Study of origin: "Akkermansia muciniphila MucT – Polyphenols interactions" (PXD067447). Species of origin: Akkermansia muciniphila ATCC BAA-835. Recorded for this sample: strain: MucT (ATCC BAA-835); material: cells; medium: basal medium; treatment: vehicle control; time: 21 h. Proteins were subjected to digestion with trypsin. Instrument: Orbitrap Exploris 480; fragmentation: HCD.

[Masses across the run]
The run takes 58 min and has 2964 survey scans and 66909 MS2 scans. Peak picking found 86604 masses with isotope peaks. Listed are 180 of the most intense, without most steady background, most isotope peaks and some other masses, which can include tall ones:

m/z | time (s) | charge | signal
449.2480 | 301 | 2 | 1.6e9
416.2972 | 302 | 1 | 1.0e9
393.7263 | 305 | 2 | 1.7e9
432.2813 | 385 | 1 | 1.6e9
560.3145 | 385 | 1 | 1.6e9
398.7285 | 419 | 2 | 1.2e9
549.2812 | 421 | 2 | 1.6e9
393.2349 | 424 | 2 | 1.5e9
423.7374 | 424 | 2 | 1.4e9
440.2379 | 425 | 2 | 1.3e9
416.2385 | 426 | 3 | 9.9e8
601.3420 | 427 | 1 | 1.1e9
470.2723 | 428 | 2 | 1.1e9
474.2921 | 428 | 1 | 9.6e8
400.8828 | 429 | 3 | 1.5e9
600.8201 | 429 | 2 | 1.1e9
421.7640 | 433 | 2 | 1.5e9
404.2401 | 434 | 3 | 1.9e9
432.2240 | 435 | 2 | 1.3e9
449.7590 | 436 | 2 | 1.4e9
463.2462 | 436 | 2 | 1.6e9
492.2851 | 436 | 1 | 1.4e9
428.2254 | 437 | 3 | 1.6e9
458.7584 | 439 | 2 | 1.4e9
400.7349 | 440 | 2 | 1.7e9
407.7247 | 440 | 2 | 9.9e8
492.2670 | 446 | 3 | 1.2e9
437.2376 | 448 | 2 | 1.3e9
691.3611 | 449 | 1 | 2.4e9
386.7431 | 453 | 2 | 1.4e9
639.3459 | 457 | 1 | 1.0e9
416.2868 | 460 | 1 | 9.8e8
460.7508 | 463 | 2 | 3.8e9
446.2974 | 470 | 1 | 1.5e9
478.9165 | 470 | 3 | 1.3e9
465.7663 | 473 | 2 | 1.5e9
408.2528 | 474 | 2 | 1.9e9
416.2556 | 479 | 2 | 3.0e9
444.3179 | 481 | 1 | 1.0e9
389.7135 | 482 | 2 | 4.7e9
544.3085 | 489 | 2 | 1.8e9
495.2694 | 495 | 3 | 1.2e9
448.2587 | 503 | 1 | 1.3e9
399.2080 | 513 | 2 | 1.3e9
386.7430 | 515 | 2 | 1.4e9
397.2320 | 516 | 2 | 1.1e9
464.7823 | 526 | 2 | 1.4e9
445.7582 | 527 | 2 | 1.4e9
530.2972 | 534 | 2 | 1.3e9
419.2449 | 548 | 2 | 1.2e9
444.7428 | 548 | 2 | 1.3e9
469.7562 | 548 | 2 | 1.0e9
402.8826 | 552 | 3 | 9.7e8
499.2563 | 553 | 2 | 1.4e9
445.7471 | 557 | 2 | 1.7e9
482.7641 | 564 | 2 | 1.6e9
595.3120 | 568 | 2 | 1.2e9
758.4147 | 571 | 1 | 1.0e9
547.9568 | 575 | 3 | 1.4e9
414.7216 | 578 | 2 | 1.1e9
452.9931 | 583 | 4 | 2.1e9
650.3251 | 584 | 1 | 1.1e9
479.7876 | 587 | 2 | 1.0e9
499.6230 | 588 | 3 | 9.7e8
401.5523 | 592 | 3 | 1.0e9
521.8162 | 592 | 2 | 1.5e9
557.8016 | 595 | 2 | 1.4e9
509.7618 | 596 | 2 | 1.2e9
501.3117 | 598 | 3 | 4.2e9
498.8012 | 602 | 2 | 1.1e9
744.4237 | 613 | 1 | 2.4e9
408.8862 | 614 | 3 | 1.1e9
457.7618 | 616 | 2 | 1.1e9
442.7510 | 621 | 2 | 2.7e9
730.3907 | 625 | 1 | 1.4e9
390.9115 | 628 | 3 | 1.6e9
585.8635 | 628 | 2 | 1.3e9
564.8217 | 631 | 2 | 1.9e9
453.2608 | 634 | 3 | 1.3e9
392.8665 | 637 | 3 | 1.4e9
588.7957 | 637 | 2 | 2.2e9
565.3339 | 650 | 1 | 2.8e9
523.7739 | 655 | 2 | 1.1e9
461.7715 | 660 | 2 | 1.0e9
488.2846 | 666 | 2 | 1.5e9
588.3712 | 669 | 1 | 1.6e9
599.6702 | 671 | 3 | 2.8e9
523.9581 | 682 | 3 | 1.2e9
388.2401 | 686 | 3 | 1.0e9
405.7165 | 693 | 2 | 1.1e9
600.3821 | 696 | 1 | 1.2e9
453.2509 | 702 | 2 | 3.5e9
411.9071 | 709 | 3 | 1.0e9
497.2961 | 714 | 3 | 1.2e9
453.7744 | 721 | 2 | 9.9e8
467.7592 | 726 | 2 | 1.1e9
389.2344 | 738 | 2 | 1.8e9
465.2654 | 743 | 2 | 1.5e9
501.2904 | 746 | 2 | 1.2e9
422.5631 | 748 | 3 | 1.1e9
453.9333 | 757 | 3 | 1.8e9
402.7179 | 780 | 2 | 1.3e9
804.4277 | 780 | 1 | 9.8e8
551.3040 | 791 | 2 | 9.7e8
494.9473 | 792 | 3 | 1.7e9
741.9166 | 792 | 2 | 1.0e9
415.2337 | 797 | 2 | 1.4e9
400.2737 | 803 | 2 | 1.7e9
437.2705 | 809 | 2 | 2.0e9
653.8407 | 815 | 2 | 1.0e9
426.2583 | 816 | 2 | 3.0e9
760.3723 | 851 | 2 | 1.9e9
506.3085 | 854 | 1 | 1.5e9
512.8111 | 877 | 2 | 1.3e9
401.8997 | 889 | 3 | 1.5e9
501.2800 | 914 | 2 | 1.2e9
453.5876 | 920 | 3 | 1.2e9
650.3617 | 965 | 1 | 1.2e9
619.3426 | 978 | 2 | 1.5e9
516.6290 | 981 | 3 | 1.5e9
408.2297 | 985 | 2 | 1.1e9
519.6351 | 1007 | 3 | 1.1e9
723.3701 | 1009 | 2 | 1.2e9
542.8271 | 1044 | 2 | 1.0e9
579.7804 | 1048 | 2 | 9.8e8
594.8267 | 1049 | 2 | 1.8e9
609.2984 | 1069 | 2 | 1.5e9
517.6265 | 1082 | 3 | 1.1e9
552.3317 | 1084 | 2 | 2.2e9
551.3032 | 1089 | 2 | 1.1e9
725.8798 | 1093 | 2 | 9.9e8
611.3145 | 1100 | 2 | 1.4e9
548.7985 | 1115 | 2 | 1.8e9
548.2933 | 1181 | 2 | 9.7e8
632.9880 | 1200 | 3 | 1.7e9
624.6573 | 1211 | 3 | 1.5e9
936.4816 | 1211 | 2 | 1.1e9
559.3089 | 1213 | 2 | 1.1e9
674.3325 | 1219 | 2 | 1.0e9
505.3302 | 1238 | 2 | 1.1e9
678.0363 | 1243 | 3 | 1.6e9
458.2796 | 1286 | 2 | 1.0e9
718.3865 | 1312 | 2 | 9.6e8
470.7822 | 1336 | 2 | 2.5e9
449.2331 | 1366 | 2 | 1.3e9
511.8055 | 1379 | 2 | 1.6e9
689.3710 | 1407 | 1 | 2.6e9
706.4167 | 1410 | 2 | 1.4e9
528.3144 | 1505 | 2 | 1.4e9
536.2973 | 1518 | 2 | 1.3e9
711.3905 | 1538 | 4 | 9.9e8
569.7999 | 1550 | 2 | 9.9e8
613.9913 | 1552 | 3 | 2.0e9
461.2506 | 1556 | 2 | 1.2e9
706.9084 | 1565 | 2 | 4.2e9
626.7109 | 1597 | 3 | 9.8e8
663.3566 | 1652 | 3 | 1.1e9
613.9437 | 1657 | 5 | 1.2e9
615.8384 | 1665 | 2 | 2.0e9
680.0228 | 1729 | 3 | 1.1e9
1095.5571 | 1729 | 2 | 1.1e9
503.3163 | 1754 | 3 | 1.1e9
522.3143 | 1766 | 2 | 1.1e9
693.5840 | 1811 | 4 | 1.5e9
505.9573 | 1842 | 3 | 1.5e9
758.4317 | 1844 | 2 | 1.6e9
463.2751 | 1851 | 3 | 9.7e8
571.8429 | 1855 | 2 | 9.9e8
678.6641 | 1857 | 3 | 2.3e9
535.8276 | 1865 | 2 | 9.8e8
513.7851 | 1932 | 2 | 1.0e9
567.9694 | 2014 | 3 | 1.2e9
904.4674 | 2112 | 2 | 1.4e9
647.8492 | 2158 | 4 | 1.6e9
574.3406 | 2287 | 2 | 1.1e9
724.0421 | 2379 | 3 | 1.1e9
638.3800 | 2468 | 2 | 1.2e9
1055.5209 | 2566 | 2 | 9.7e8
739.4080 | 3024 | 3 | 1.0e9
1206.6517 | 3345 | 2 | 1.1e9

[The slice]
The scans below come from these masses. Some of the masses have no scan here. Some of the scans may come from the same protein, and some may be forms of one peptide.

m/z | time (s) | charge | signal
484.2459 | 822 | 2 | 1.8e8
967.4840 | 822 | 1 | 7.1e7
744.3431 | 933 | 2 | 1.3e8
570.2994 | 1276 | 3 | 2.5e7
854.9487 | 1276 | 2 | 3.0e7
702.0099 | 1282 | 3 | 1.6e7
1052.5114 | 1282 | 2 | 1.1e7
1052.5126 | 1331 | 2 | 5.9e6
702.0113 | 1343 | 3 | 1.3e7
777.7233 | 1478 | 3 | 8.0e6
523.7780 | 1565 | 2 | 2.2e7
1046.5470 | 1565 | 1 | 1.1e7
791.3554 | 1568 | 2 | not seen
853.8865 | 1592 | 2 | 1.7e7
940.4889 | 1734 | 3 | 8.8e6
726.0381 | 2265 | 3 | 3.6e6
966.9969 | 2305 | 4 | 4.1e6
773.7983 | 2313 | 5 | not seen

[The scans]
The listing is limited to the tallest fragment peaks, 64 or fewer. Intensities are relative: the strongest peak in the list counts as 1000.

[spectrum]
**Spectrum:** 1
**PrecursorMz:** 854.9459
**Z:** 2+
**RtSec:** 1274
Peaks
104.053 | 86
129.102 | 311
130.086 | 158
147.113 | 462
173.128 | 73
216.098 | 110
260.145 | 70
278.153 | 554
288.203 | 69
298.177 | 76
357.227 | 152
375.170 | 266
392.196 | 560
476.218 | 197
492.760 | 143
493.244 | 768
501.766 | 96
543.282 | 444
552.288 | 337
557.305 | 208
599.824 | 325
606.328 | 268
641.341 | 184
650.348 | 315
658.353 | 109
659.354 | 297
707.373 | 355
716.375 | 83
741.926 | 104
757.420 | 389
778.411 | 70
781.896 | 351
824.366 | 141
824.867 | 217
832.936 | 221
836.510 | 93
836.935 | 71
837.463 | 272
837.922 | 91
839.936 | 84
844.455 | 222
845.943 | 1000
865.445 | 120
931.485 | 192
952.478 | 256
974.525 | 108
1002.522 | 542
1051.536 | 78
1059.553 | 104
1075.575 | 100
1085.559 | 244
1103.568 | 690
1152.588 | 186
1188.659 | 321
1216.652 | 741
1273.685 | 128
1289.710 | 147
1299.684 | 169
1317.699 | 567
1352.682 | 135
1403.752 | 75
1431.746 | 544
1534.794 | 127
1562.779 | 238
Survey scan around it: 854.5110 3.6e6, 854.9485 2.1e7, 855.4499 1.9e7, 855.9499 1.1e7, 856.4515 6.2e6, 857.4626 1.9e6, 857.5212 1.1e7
Candidate: SLRAETVSSATLTNMK [0.99]
Interpreted peaks: 147.11 y1, 278.15 y2, 392.20 y3, 493.24 y4, 606.33 y5, 707.37 y6, 778.41 y7, 865.45 y8, 952.48 y9, 1051.54 y10, 1152.59 y11, 1352.68 y13, 357.23 b3, 557.31 b5, 658.35 b6, 757.42 b7, 844.46 b8, 931.49 b9, 1002.52 b10, 501.77 b10++, 1103.57 b11, 552.29 b11++, 1216.65 b12, 1317.70 b13, 659.35 b13++, 1431.75 b14, 716.38 b14++, 1562.78 b15, 781.90 b15++, 129.10 y1-H2O, 130.09 y1-NH3, 260.15 y2-H2O, 375.17 y3-NH3, 476.22 y4-NH3, 492.76 b10-H2O++, 1085.56 b11-H2O, 543.28 b11-H2O++, 599.82 b12-H2O++, 1299.68 b13-H2O, 650.35 b13-H2O++, 173.13 a2, 974.53 a10, 1075.58 a11, 1188.66 a12, 1289.71 a13, 1403.75 a14, 1534.79 a15, 845.94 precursor-H2O++, 216.10 int. TN, 104.05 M immonium

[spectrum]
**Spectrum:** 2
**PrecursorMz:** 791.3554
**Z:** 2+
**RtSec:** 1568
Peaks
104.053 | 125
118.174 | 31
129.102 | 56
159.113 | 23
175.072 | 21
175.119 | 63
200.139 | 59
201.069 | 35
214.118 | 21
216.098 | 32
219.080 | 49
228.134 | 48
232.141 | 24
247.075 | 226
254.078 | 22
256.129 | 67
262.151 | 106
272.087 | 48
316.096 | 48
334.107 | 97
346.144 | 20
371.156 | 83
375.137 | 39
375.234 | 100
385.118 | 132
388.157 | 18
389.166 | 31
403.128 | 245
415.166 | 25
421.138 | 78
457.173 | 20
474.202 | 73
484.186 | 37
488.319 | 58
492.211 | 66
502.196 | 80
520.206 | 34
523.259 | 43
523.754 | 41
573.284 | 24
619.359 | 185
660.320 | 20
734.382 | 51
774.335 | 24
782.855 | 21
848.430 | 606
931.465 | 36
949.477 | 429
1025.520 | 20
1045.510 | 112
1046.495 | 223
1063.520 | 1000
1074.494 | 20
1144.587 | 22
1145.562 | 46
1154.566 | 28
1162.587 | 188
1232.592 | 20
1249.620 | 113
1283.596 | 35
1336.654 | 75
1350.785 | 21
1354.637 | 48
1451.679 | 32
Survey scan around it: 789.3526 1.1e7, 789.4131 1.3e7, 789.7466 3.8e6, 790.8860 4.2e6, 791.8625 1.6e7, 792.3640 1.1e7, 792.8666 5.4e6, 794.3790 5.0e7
Candidate: not identified

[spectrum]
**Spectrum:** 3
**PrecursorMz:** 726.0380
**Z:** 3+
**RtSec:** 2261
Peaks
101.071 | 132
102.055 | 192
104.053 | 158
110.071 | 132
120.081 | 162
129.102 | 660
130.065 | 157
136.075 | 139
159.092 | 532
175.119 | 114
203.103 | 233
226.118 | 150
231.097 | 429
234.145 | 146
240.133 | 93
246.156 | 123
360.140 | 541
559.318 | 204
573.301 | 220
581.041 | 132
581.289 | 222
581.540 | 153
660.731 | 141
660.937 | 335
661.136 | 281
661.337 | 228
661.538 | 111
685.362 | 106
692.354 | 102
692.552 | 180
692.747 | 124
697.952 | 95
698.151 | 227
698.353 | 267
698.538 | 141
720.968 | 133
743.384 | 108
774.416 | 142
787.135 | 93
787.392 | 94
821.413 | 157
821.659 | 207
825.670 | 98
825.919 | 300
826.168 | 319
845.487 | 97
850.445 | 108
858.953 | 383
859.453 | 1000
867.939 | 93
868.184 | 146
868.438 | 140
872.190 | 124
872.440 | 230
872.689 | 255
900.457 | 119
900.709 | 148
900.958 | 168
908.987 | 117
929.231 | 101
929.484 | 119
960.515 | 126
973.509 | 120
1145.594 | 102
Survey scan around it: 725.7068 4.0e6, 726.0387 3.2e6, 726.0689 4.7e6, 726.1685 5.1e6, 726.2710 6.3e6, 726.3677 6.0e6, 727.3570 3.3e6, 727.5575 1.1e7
Candidate: TEEVPQTVNVITRDLMDSK with an M+1 precursor [0.50] or TEEVPQTVN[Deamidated]VITRDLMDSK [0.10] or anything else [0.40]
Either deamidation, or the instrument picked a heavier isotope.
Interpreted peaks under the best match: 234.15 y2, 858.95 y15++, 231.10 b2, 360.14 b3, 129.10 y1-H2O, 850.45 y15-NH3++, 203.10 a2, 101.07 Q immonium, 102.06 E immonium, 104.05 M immonium, 859.45 y15++ M+1

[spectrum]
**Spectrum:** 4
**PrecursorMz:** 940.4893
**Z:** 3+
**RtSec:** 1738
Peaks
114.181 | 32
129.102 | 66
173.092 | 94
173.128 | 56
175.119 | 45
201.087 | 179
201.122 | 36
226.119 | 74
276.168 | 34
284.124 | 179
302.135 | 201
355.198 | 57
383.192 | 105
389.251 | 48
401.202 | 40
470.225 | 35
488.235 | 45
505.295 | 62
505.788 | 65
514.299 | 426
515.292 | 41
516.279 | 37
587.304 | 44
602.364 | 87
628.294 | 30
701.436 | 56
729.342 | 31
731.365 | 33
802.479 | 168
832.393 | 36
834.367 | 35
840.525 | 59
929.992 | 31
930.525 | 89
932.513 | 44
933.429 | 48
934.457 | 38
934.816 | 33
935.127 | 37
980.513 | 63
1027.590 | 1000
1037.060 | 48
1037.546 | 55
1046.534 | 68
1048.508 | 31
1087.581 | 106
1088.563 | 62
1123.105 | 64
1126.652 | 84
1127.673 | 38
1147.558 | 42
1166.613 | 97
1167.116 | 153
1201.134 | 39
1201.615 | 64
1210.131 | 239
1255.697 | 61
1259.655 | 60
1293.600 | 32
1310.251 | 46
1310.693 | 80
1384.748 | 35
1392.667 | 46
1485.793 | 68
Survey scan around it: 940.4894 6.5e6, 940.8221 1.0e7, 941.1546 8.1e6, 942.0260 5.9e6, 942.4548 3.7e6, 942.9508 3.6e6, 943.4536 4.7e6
Candidate: AETVSSATLTNMKTEEVPQTVNVITR [0.99]
Interpreted peaks: 175.12 y1, 276.17 y2, 389.25 y3, 602.36 y5, 701.44 y6, 802.48 y7, 1027.59 y9, 514.30 y9++, 1126.65 y10, 1255.70 y11, 1384.75 y12, 1485.79 y13, 929.99 y16++, 980.51 y17++, 1037.06 y18++, 1087.58 y19++, 1123.11 y20++, 1166.61 y21++, 1210.13 y22++, 1259.66 y23++, 201.09 b2, 302.14 b3, 401.20 b4, 488.24 b5, 505.30 y9-H2O++, 505.79 y9-NH3++, 1201.13 y22-H2O++, 1201.62 y22-NH3++, 284.12 b3-H2O, 383.19 b4-H2O, 470.23 b5-H2O, 628.29 b7-H2O, 729.34 b8-H2O, 173.09 a2, 934.82 precursor-NH3+++, 173.13 int. TV-CO, 201.12 int. TV, 226.12 int. PQ, 1167.12 y21++ M+1

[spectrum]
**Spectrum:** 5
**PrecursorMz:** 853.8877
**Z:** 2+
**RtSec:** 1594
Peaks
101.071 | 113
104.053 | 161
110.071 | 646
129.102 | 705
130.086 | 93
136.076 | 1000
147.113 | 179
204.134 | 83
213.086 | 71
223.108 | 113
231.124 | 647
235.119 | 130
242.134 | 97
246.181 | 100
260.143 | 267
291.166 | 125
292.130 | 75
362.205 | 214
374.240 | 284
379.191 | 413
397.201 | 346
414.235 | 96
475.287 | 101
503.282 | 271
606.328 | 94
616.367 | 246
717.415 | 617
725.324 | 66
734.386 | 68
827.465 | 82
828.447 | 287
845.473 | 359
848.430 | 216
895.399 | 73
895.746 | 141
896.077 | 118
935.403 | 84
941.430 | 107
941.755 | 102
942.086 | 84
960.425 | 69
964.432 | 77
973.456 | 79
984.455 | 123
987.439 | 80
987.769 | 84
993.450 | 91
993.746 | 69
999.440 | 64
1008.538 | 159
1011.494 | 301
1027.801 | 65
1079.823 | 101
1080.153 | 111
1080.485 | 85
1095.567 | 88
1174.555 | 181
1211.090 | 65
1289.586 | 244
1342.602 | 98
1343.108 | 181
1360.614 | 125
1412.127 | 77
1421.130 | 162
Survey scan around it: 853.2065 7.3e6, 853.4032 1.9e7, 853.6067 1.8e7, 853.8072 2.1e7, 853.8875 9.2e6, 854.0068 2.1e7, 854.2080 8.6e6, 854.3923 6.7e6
Candidate: GTSTADYYNQMIASGK [0.99]
Interpreted peaks: 147.11 y1, 204.13 y2, 291.17 y3, 362.21 y4, 475.29 y5, 606.33 y6, 734.39 y7, 848.43 y8, 1011.49 y9, 1174.56 y10, 1289.59 y11, 1360.61 y12, 129.10 y1-H2O, 130.09 y1-NH3, 1342.60 y12-H2O, 101.07 Q immonium, 104.05 M immonium, 136.08 Y immonium

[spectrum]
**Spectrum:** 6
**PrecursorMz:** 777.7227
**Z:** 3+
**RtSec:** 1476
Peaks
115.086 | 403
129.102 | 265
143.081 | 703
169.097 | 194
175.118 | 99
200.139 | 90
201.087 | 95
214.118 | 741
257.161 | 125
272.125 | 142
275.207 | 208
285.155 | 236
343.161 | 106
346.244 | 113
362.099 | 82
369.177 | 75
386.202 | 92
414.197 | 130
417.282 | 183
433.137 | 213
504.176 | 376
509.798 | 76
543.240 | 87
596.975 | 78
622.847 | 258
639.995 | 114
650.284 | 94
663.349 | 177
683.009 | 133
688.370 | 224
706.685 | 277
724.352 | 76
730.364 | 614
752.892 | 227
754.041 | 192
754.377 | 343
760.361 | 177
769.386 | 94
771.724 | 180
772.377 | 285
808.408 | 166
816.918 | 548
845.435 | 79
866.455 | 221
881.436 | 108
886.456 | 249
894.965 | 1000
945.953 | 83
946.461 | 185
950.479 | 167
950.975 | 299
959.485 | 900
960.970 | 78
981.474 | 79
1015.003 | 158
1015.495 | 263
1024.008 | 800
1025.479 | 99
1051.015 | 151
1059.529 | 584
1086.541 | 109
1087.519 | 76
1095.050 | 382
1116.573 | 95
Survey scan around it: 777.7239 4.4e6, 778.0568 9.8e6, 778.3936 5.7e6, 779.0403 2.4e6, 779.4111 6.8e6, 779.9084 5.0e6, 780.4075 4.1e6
Candidate: AAAAEEGVQEMPERVMTIRSR [0.99]
Interpreted peaks: 175.12 y1, 509.80 y8++, 622.85 y10++, 688.37 y11++, 752.89 y12++, 816.92 y13++, 866.46 y14++, 894.97 y15++, 959.49 y16++, 1024.01 y17++, 1059.53 y18++, 706.69 y18+++, 1095.05 y19++, 730.36 y19+++, 754.04 y20+++, 143.08 b2, 214.12 b3, 285.16 b4, 414.20 b5, 543.24 b6, 808.41 y13-NH3++, 886.46 y15-NH3++, 950.48 y16-H2O++, 950.98 y16-NH3++, 1015.00 y17-H2O++, 1015.50 y17-NH3++, 1051.02 y18-NH3++, 1086.54 y19-NH3++, 115.09 a2, 257.16 a4, 386.20 a5, 771.72 precursor-H2O+++, 201.09 int. AE, 272.13 int. AAE, 343.16 int. AAAE, 754.38 y20+++ M+1

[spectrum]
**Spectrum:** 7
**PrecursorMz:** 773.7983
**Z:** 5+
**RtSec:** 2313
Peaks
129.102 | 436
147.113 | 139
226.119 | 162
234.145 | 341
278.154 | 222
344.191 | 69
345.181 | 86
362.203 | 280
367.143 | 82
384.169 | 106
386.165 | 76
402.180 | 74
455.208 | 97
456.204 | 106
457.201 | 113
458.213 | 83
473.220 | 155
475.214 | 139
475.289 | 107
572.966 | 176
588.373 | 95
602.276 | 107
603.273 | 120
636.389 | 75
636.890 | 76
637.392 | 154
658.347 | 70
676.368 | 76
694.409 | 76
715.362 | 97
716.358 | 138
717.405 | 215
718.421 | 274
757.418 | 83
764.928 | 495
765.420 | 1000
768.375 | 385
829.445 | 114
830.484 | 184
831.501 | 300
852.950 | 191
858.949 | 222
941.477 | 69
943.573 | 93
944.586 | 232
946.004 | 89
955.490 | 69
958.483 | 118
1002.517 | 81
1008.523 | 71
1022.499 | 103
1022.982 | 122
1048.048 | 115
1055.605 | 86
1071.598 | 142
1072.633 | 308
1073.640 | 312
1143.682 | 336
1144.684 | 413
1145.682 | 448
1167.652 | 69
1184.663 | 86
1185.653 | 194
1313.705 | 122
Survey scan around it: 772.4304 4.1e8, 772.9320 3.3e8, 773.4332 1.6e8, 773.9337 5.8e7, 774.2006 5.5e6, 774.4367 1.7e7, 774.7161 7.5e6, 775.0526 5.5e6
Compared with scan 1, this peptide measures about 2156.08 Da heavier. Recurring here: scan 1's b6, b7, b10 and y1.
Candidate: SLRAETVSSATLTNMKTEEVPQTVNVITRDLMDSK [0.60] or anything else [0.40]
Interpreted peaks: 147.11 y1, 234.15 y2, 858.95 y15++, 572.97 y15+++, 658.35 b6, 757.42 b7, 1002.52 b10, 129.10 y1-H2O

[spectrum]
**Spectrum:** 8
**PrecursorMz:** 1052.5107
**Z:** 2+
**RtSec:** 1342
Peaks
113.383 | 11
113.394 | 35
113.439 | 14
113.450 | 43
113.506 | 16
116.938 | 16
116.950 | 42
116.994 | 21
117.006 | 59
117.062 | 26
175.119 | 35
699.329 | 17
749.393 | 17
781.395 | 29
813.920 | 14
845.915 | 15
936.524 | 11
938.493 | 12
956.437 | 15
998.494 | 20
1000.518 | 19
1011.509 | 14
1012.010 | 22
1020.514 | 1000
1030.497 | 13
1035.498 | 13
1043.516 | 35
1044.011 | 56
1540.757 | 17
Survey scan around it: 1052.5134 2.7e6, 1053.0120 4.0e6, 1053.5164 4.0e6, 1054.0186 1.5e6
Against scan 6, this peptide measures about 227.14 Da lighter. Recurring here: that scan's y1. Shifted by that mass, divided by the ion's charge: that scan's y15++ to 781.40 (y13++ here), y16++ to 845.92 (y14++ here).
Candidate: AAAAEEGVQEMPERVM[Oxidation]TIR [0.80] or AAAAEEGVQEM[Oxidation]PERVMTIR [0.10]
Too few site-determining ions to place the modification firmly.
Interpreted peaks under the best match: 175.12 y1, 781.40 y13++, 845.92 y14++, 699.33 b8, 956.44 b10, 1000.52 y8-NH3, 749.39 y13-CH4SO++, 813.92 y14-CH4SO++, 1020.51 precursor-CH4SO++, 1043.52 precursor-H2O++, 1044.01 precursor-H2O++ M+1

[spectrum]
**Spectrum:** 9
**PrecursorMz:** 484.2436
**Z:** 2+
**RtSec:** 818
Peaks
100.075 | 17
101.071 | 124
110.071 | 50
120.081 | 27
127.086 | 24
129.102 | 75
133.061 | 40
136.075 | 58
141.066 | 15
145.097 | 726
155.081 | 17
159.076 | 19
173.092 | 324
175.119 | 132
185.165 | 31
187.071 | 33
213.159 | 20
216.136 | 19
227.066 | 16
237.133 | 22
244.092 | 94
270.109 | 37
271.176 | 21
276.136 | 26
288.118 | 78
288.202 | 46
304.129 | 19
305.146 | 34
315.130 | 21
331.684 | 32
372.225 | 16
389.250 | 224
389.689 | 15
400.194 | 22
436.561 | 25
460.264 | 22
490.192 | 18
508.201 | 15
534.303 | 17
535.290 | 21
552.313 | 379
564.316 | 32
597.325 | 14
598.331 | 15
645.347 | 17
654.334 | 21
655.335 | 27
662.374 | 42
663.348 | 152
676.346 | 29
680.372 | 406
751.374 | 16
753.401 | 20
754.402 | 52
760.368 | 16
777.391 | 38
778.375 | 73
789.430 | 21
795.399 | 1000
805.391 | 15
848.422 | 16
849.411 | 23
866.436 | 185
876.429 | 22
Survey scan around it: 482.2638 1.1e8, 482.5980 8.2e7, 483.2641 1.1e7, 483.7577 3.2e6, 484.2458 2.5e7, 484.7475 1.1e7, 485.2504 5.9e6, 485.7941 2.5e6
Candidate: TADQYTIR [0.90]
Interpreted peaks: 175.12 y1, 288.20 y2, 389.25 y3, 552.31 y4, 680.37 y5, 795.40 y6, 866.44 y7, 173.09 b2, 288.12 b3, 271.18 y2-NH3, 372.23 y3-NH3, 534.30 y4-H2O, 535.29 y4-NH3, 663.35 y5-NH3, 331.68 y5-H2O++, 777.39 y6-H2O, 778.38 y6-NH3, 389.69 y6-NH3++, 848.42 y7-H2O, 849.41 y7-NH3, 155.08 b2-H2O, 270.11 b3-H2O, 145.10 a2, 159.08 int. AD-CO, 187.07 int. AD, 244.09 int. DQ, 315.13 int. ADQ, 508.20 int. DQYT, 101.07 Q immonium, 136.08 Y immonium

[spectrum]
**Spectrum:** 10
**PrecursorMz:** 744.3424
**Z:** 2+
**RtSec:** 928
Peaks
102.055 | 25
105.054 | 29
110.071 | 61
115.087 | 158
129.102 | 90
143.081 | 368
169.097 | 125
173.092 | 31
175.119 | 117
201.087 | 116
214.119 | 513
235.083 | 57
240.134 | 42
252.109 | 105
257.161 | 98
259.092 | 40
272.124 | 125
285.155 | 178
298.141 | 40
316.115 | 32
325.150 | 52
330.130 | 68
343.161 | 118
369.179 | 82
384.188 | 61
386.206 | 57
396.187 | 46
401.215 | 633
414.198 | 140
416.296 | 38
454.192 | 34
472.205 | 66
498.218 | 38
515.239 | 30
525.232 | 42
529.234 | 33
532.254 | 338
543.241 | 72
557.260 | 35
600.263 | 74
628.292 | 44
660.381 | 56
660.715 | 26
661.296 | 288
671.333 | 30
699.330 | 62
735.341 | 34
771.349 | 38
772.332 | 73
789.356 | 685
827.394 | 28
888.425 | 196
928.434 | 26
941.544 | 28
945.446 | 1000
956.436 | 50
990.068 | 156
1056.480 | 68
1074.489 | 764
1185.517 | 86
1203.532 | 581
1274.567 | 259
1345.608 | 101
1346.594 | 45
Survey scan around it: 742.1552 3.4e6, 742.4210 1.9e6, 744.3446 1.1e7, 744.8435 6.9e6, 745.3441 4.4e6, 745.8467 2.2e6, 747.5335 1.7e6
Against scan 6, the neutral mass is about 843.48 Da lighter. Recurring here: scan 6's b2, b3, b4, b5, b6 and y1.
Candidate: AAAAEEGVQEMPER [0.99]
Interpreted peaks: 175.12 y1, 401.22 y3, 532.25 y4, 661.30 y5, 789.36 y6, 888.43 y7, 945.45 y8, 1074.49 y9, 1203.53 y10, 1274.57 y11, 1345.61 y12, 143.08 b2, 214.12 b3, 285.16 b4, 414.20 b5, 543.24 b6, 600.26 b7, 699.33 b8, 827.39 b9, 956.44 b10, 384.19 y3-NH3, 771.35 y6-H2O, 772.33 y6-NH3, 1056.48 y9-H2O, 529.23 y9-NH3++, 1185.52 y10-H2O, 396.19 b5-H2O, 525.23 b6-H2O, 115.09 a2, 257.16 a4, 386.21 a5, 671.33 a8, 928.43 a10, 735.34 precursor-H2O++, 173.09 int. AE-CO, 201.09 int. AE, 259.09 int. EE, 272.12 int. AAE, 316.12 int. EEG, 330.13 int. AEE, 343.16 int. AAAE, 102.06 E immonium

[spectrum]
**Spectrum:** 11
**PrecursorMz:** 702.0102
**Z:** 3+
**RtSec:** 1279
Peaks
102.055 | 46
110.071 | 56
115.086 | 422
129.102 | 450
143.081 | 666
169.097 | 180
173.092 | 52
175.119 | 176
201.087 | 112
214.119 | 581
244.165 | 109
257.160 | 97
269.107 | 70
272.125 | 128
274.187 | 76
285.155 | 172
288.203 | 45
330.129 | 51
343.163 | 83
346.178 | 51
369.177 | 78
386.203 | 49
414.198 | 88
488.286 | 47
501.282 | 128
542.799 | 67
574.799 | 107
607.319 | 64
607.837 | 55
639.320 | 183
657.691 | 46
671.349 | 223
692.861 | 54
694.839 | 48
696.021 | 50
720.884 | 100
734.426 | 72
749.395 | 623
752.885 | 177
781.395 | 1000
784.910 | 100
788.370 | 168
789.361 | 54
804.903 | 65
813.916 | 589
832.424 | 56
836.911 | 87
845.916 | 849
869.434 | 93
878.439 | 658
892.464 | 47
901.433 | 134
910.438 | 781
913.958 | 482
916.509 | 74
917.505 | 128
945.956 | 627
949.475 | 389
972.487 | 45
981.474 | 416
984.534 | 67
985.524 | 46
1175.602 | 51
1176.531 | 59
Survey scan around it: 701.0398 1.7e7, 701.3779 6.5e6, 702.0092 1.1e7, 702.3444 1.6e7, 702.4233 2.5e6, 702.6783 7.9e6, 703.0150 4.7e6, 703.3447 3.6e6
Relative to scan 6, the neutral mass is about 227.14 Da lighter. Recurring here: that scan's b2, b3, b4, b5 and y1. Shifted by that mass, divided by the ion's charge: scan 6's y11++ to 574.80 (y9++ here), y12++ to 639.32 (y10++ here), y14++ to 752.89 (y12++ here), y15++ to 781.40 (y13++ here), y16++ to 845.92 (y14++ here).
Candidate: AAAAEEGVQEM[Oxidation]PERVMTIR [0.99]
Interpreted peaks: 175.12 y1, 288.20 y2, 501.28 y8++, 574.80 y9++, 639.32 y10++, 752.89 y12++, 781.40 y13++, 845.92 y14++, 910.44 y15++, 945.96 y16++, 981.47 y17++, 143.08 b2, 214.12 b3, 285.16 b4, 414.20 b5, 984.53 y8-NH3, 542.80 y9-CH4SO++, 607.32 y10-CH4SO++, 694.84 y11-NH3++, 720.88 y12-CH4SO++, 749.40 y13-CH4SO++, 813.92 y14-CH4SO++, 836.91 y14-H2O++, 878.44 y15-CH4SO++, 901.43 y15-H2O++, 913.96 y16-CH4SO++, 949.48 y17-CH4SO++, 115.09 a2, 257.16 a4, 386.20 a5, 173.09 int. AE-CO, 201.09 int. AE, 272.13 int. AAE, 330.13 int. AEE, 343.16 int. AAAE, 346.18 int. MTI, 102.06 E immonium

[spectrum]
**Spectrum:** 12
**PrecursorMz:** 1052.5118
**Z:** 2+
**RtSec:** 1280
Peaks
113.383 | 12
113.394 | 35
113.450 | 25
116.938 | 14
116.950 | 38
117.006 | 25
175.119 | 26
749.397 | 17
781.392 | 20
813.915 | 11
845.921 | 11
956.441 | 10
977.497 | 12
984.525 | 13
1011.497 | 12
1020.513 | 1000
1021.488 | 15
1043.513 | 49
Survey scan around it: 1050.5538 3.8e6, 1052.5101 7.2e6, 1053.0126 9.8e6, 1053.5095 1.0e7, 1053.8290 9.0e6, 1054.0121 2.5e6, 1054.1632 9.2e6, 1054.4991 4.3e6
The same neutral mass as scan 11, at another charge and at about the same time. Shared peaks include scan 11's y1, y13++ and y14++.
Candidate: AAAAEEGVQEM[Oxidation]PERVMTIR [0.55] or AAAAEEGVQEMPERVM[Oxidation]TIR [0.05] or anything else [0.40]
Too few site-determining ions to place the modification firmly.
Interpreted peaks under the best match: 175.12 y1, 781.39 y13++, 845.92 y14++, 956.44 b10, 984.53 y8-NH3, 749.40 y13-CH4SO++, 813.92 y14-CH4SO++, 1020.51 precursor-CH4SO++, 1043.51 precursor-H2O++

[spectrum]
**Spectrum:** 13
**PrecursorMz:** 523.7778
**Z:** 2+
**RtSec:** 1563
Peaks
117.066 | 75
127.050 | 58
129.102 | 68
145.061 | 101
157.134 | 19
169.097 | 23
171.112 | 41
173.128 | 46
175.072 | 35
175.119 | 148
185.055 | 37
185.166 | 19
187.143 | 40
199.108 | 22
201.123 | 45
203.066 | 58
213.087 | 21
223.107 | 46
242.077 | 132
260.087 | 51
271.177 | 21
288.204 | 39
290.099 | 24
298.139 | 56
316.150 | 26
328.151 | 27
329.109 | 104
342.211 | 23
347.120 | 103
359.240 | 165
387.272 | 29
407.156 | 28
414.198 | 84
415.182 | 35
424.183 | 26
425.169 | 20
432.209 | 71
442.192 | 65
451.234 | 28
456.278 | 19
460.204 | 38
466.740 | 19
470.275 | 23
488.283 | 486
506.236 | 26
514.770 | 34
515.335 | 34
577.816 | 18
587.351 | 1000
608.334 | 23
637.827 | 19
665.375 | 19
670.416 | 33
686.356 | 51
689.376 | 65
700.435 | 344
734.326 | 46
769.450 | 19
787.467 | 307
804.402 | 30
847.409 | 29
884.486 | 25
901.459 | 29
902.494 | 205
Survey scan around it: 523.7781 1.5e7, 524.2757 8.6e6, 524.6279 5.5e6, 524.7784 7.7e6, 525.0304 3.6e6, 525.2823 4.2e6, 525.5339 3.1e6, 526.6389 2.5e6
Candidate: GSDSLVEALR [0.99]
Interpreted peaks: 175.12 y1, 288.20 y2, 359.24 y3, 488.28 y4, 587.35 y5, 700.44 y6, 787.47 y7, 902.49 y8, 145.06 b2, 260.09 b3, 347.12 b4, 460.20 b5, 271.18 y2-NH3, 342.21 y3-NH3, 470.28 y4-H2O, 769.45 y7-H2O, 884.49 y8-H2O, 127.05 b2-H2O, 242.08 b3-H2O, 329.11 b4-H2O, 442.19 b5-H2O, 117.07 a2, 432.21 a5, 514.77 precursor-H2O++, 173.13 int. SL-CO, 175.07 int. SD-CO, 185.06 int. SD-H2O, 201.12 int. SL, 203.07 int. SD, 290.10 int. SDS, 298.14 int. DSL-H2O, 316.15 int. DSL

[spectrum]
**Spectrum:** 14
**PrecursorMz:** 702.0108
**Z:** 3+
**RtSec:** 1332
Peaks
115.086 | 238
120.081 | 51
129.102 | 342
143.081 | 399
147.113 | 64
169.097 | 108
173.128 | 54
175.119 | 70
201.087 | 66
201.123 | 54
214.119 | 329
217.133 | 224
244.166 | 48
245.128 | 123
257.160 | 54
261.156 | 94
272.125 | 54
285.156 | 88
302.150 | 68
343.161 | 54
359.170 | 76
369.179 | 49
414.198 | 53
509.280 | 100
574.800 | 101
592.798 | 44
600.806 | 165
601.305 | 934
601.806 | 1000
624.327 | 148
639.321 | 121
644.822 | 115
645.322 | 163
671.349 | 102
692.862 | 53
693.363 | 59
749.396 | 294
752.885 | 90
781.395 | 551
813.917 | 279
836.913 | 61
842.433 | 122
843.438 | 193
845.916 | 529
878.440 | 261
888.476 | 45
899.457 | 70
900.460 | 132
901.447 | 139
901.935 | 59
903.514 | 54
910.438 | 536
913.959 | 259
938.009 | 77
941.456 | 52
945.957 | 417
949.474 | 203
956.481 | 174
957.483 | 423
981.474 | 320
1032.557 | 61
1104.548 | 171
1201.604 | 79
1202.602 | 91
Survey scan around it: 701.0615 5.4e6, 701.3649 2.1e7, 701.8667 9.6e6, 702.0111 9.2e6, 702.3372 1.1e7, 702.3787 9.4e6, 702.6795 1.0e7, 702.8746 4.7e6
Same precursor as scan 11. A modification may sit on another residue here, which would move the fragments between the two sites. Shared peaks include scan 11's y9++, y10++, y12++, y13++, y14++, y15++, y16++ and y17++.
Candidate: AAAAEEGVQEMPERVM[Oxidation]TIR [0.90] or AAAAEEGVQEM[Oxidation]PERVMTIR [0.10]
Too few site-determining ions to place the modification firmly.
Interpreted peaks under the best match: 175.12 y1, 509.28 y8++, 574.80 y9++, 639.32 y10++, 752.89 y12++, 781.40 y13++, 845.92 y14++, 910.44 y15++, 945.96 y16++, 981.47 y17++, 143.08 b2, 214.12 b3, 285.16 b4, 414.20 b5, 749.40 y13-CH4SO++, 813.92 y14-CH4SO++, 836.91 y14-H2O++, 878.44 y15-CH4SO++, 913.96 y16-CH4SO++, 949.47 y17-CH4SO++, 115.09 a2, 257.16 a4, 272.13 int. AAE, 343.16 int. AAAE

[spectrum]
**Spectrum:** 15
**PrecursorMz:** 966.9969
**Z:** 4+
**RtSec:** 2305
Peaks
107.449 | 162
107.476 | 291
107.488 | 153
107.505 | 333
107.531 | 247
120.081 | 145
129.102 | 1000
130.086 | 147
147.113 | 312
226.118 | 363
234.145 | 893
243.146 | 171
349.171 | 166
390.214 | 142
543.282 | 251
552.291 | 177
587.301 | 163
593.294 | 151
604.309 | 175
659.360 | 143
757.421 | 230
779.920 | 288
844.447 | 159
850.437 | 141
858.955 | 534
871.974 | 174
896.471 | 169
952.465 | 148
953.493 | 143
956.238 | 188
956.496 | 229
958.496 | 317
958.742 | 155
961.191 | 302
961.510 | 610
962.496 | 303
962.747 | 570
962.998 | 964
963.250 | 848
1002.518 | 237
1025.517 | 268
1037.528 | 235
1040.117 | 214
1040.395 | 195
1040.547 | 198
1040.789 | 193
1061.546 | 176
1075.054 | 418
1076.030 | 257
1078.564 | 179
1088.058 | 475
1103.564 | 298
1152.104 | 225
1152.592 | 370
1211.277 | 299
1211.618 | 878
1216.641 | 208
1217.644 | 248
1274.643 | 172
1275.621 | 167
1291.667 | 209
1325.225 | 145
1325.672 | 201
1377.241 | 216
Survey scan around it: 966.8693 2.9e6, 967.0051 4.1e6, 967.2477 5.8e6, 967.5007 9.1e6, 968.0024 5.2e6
Relative to scan 1, the neutral mass is about 2156.08 Da heavier. Recurring here: scan 1's b7, b8, b10, b11, b11++, b12, b13++ and y1.
Candidate: SLRAETVSSATLTNMKTEEVPQTVNVITRDLMDSK [0.99]
Interpreted peaks: 147.11 y1, 234.15 y2, 349.17 y3, 593.29 y5, 1078.56 y9, 1291.67 y11, 858.96 y15++, 1037.53 y18++, 1088.06 y19++, 1152.10 y20++, 1274.64 y22++, 757.42 b7, 844.45 b8, 1002.52 b10, 1103.56 b11, 552.29 b11++, 1216.64 b12, 659.36 b13++, 896.47 b17++, 1025.52 b19++, 1075.05 b20++, 1211.28 b33+++, 129.10 y1-H2O, 130.09 y1-NH3, 1061.55 y9-NH3, 850.44 y15-NH3++, 543.28 b11-H2O++, 952.47 b18-NH3++, 962.50 precursor-H2O++++, 962.75 precursor-NH3++++, 226.12 int. PQ, 963.00 precursor-NH3++++ M+1, 963.25 precursor-NH3++++ M+2, 1211.62 b33+++ M+1, 1217.64 b12 M+1

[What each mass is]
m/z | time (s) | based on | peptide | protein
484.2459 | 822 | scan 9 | TADQYTIR | TonB-dependent receptor (B2UMW9)
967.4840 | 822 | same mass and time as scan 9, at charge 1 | TADQYTIR | TonB-dependent receptor (B2UMW9)
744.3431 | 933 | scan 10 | AAAAEEGVQEMPER | TonB-dependent receptor (B2UMW9)
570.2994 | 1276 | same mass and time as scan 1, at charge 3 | SLRAETVSSATLTNMK | TonB-dependent receptor (B2UMW9)
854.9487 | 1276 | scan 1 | SLRAETVSSATLTNMK | TonB-dependent receptor (B2UMW9)
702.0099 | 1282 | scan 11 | AAAAEEGVQEM[Oxidation]PERVMTIR | TonB-dependent receptor (B2UMW9)
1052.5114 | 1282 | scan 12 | AAAAEEGVQEM[Oxidation]PERVMTIR (uncertain) | TonB-dependent receptor (B2UMW9), if the peptide is right
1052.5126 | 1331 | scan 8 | AAAAEEGVQEMPERVM[Oxidation]TIR (site uncertain) | TonB-dependent receptor (B2UMW9)
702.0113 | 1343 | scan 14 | AAAAEEGVQEMPERVM[Oxidation]TIR (site uncertain) | TonB-dependent receptor (B2UMW9)
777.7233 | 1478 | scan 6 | AAAAEEGVQEMPERVMTIRSR | TonB-dependent receptor (B2UMW9)
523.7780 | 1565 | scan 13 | GSDSLVEALR | TonB-dependent receptor (B2UMW9)
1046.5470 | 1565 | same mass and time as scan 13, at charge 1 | GSDSLVEALR | TonB-dependent receptor (B2UMW9)
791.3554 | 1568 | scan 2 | not assigned | -
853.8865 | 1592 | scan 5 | GTSTADYYNQMIASGK | TonB-dependent receptor (B2UMW9)
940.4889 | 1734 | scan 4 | AETVSSATLTNMKTEEVPQTVNVITR | TonB-dependent receptor (B2UMW9)
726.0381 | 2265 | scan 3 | TEEVPQTVNVITRDLMDSK with an M+1 precursor (uncertain) | TonB-dependent receptor (B2UMW9), if the peptide is right
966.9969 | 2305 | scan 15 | SLRAETVSSATLTNMKTEEVPQTVNVITRDLMDSK | TonB-dependent receptor (B2UMW9)
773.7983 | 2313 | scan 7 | SLRAETVSSATLTNMKTEEVPQTVNVITRDLMDSK (uncertain) | TonB-dependent receptor (B2UMW9), if the peptide is right

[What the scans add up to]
- Scans 1, 4, 5, 6, 8, 9, 10, 11, 13, 14 and 15: 9 peptides of TonB-dependent receptor (Amuc_0336, B2UMW9). These scans cover residues 40-105, 121-128 and 357-372 of its 740 residues. Scans 3, 7 and 12 may belong here too.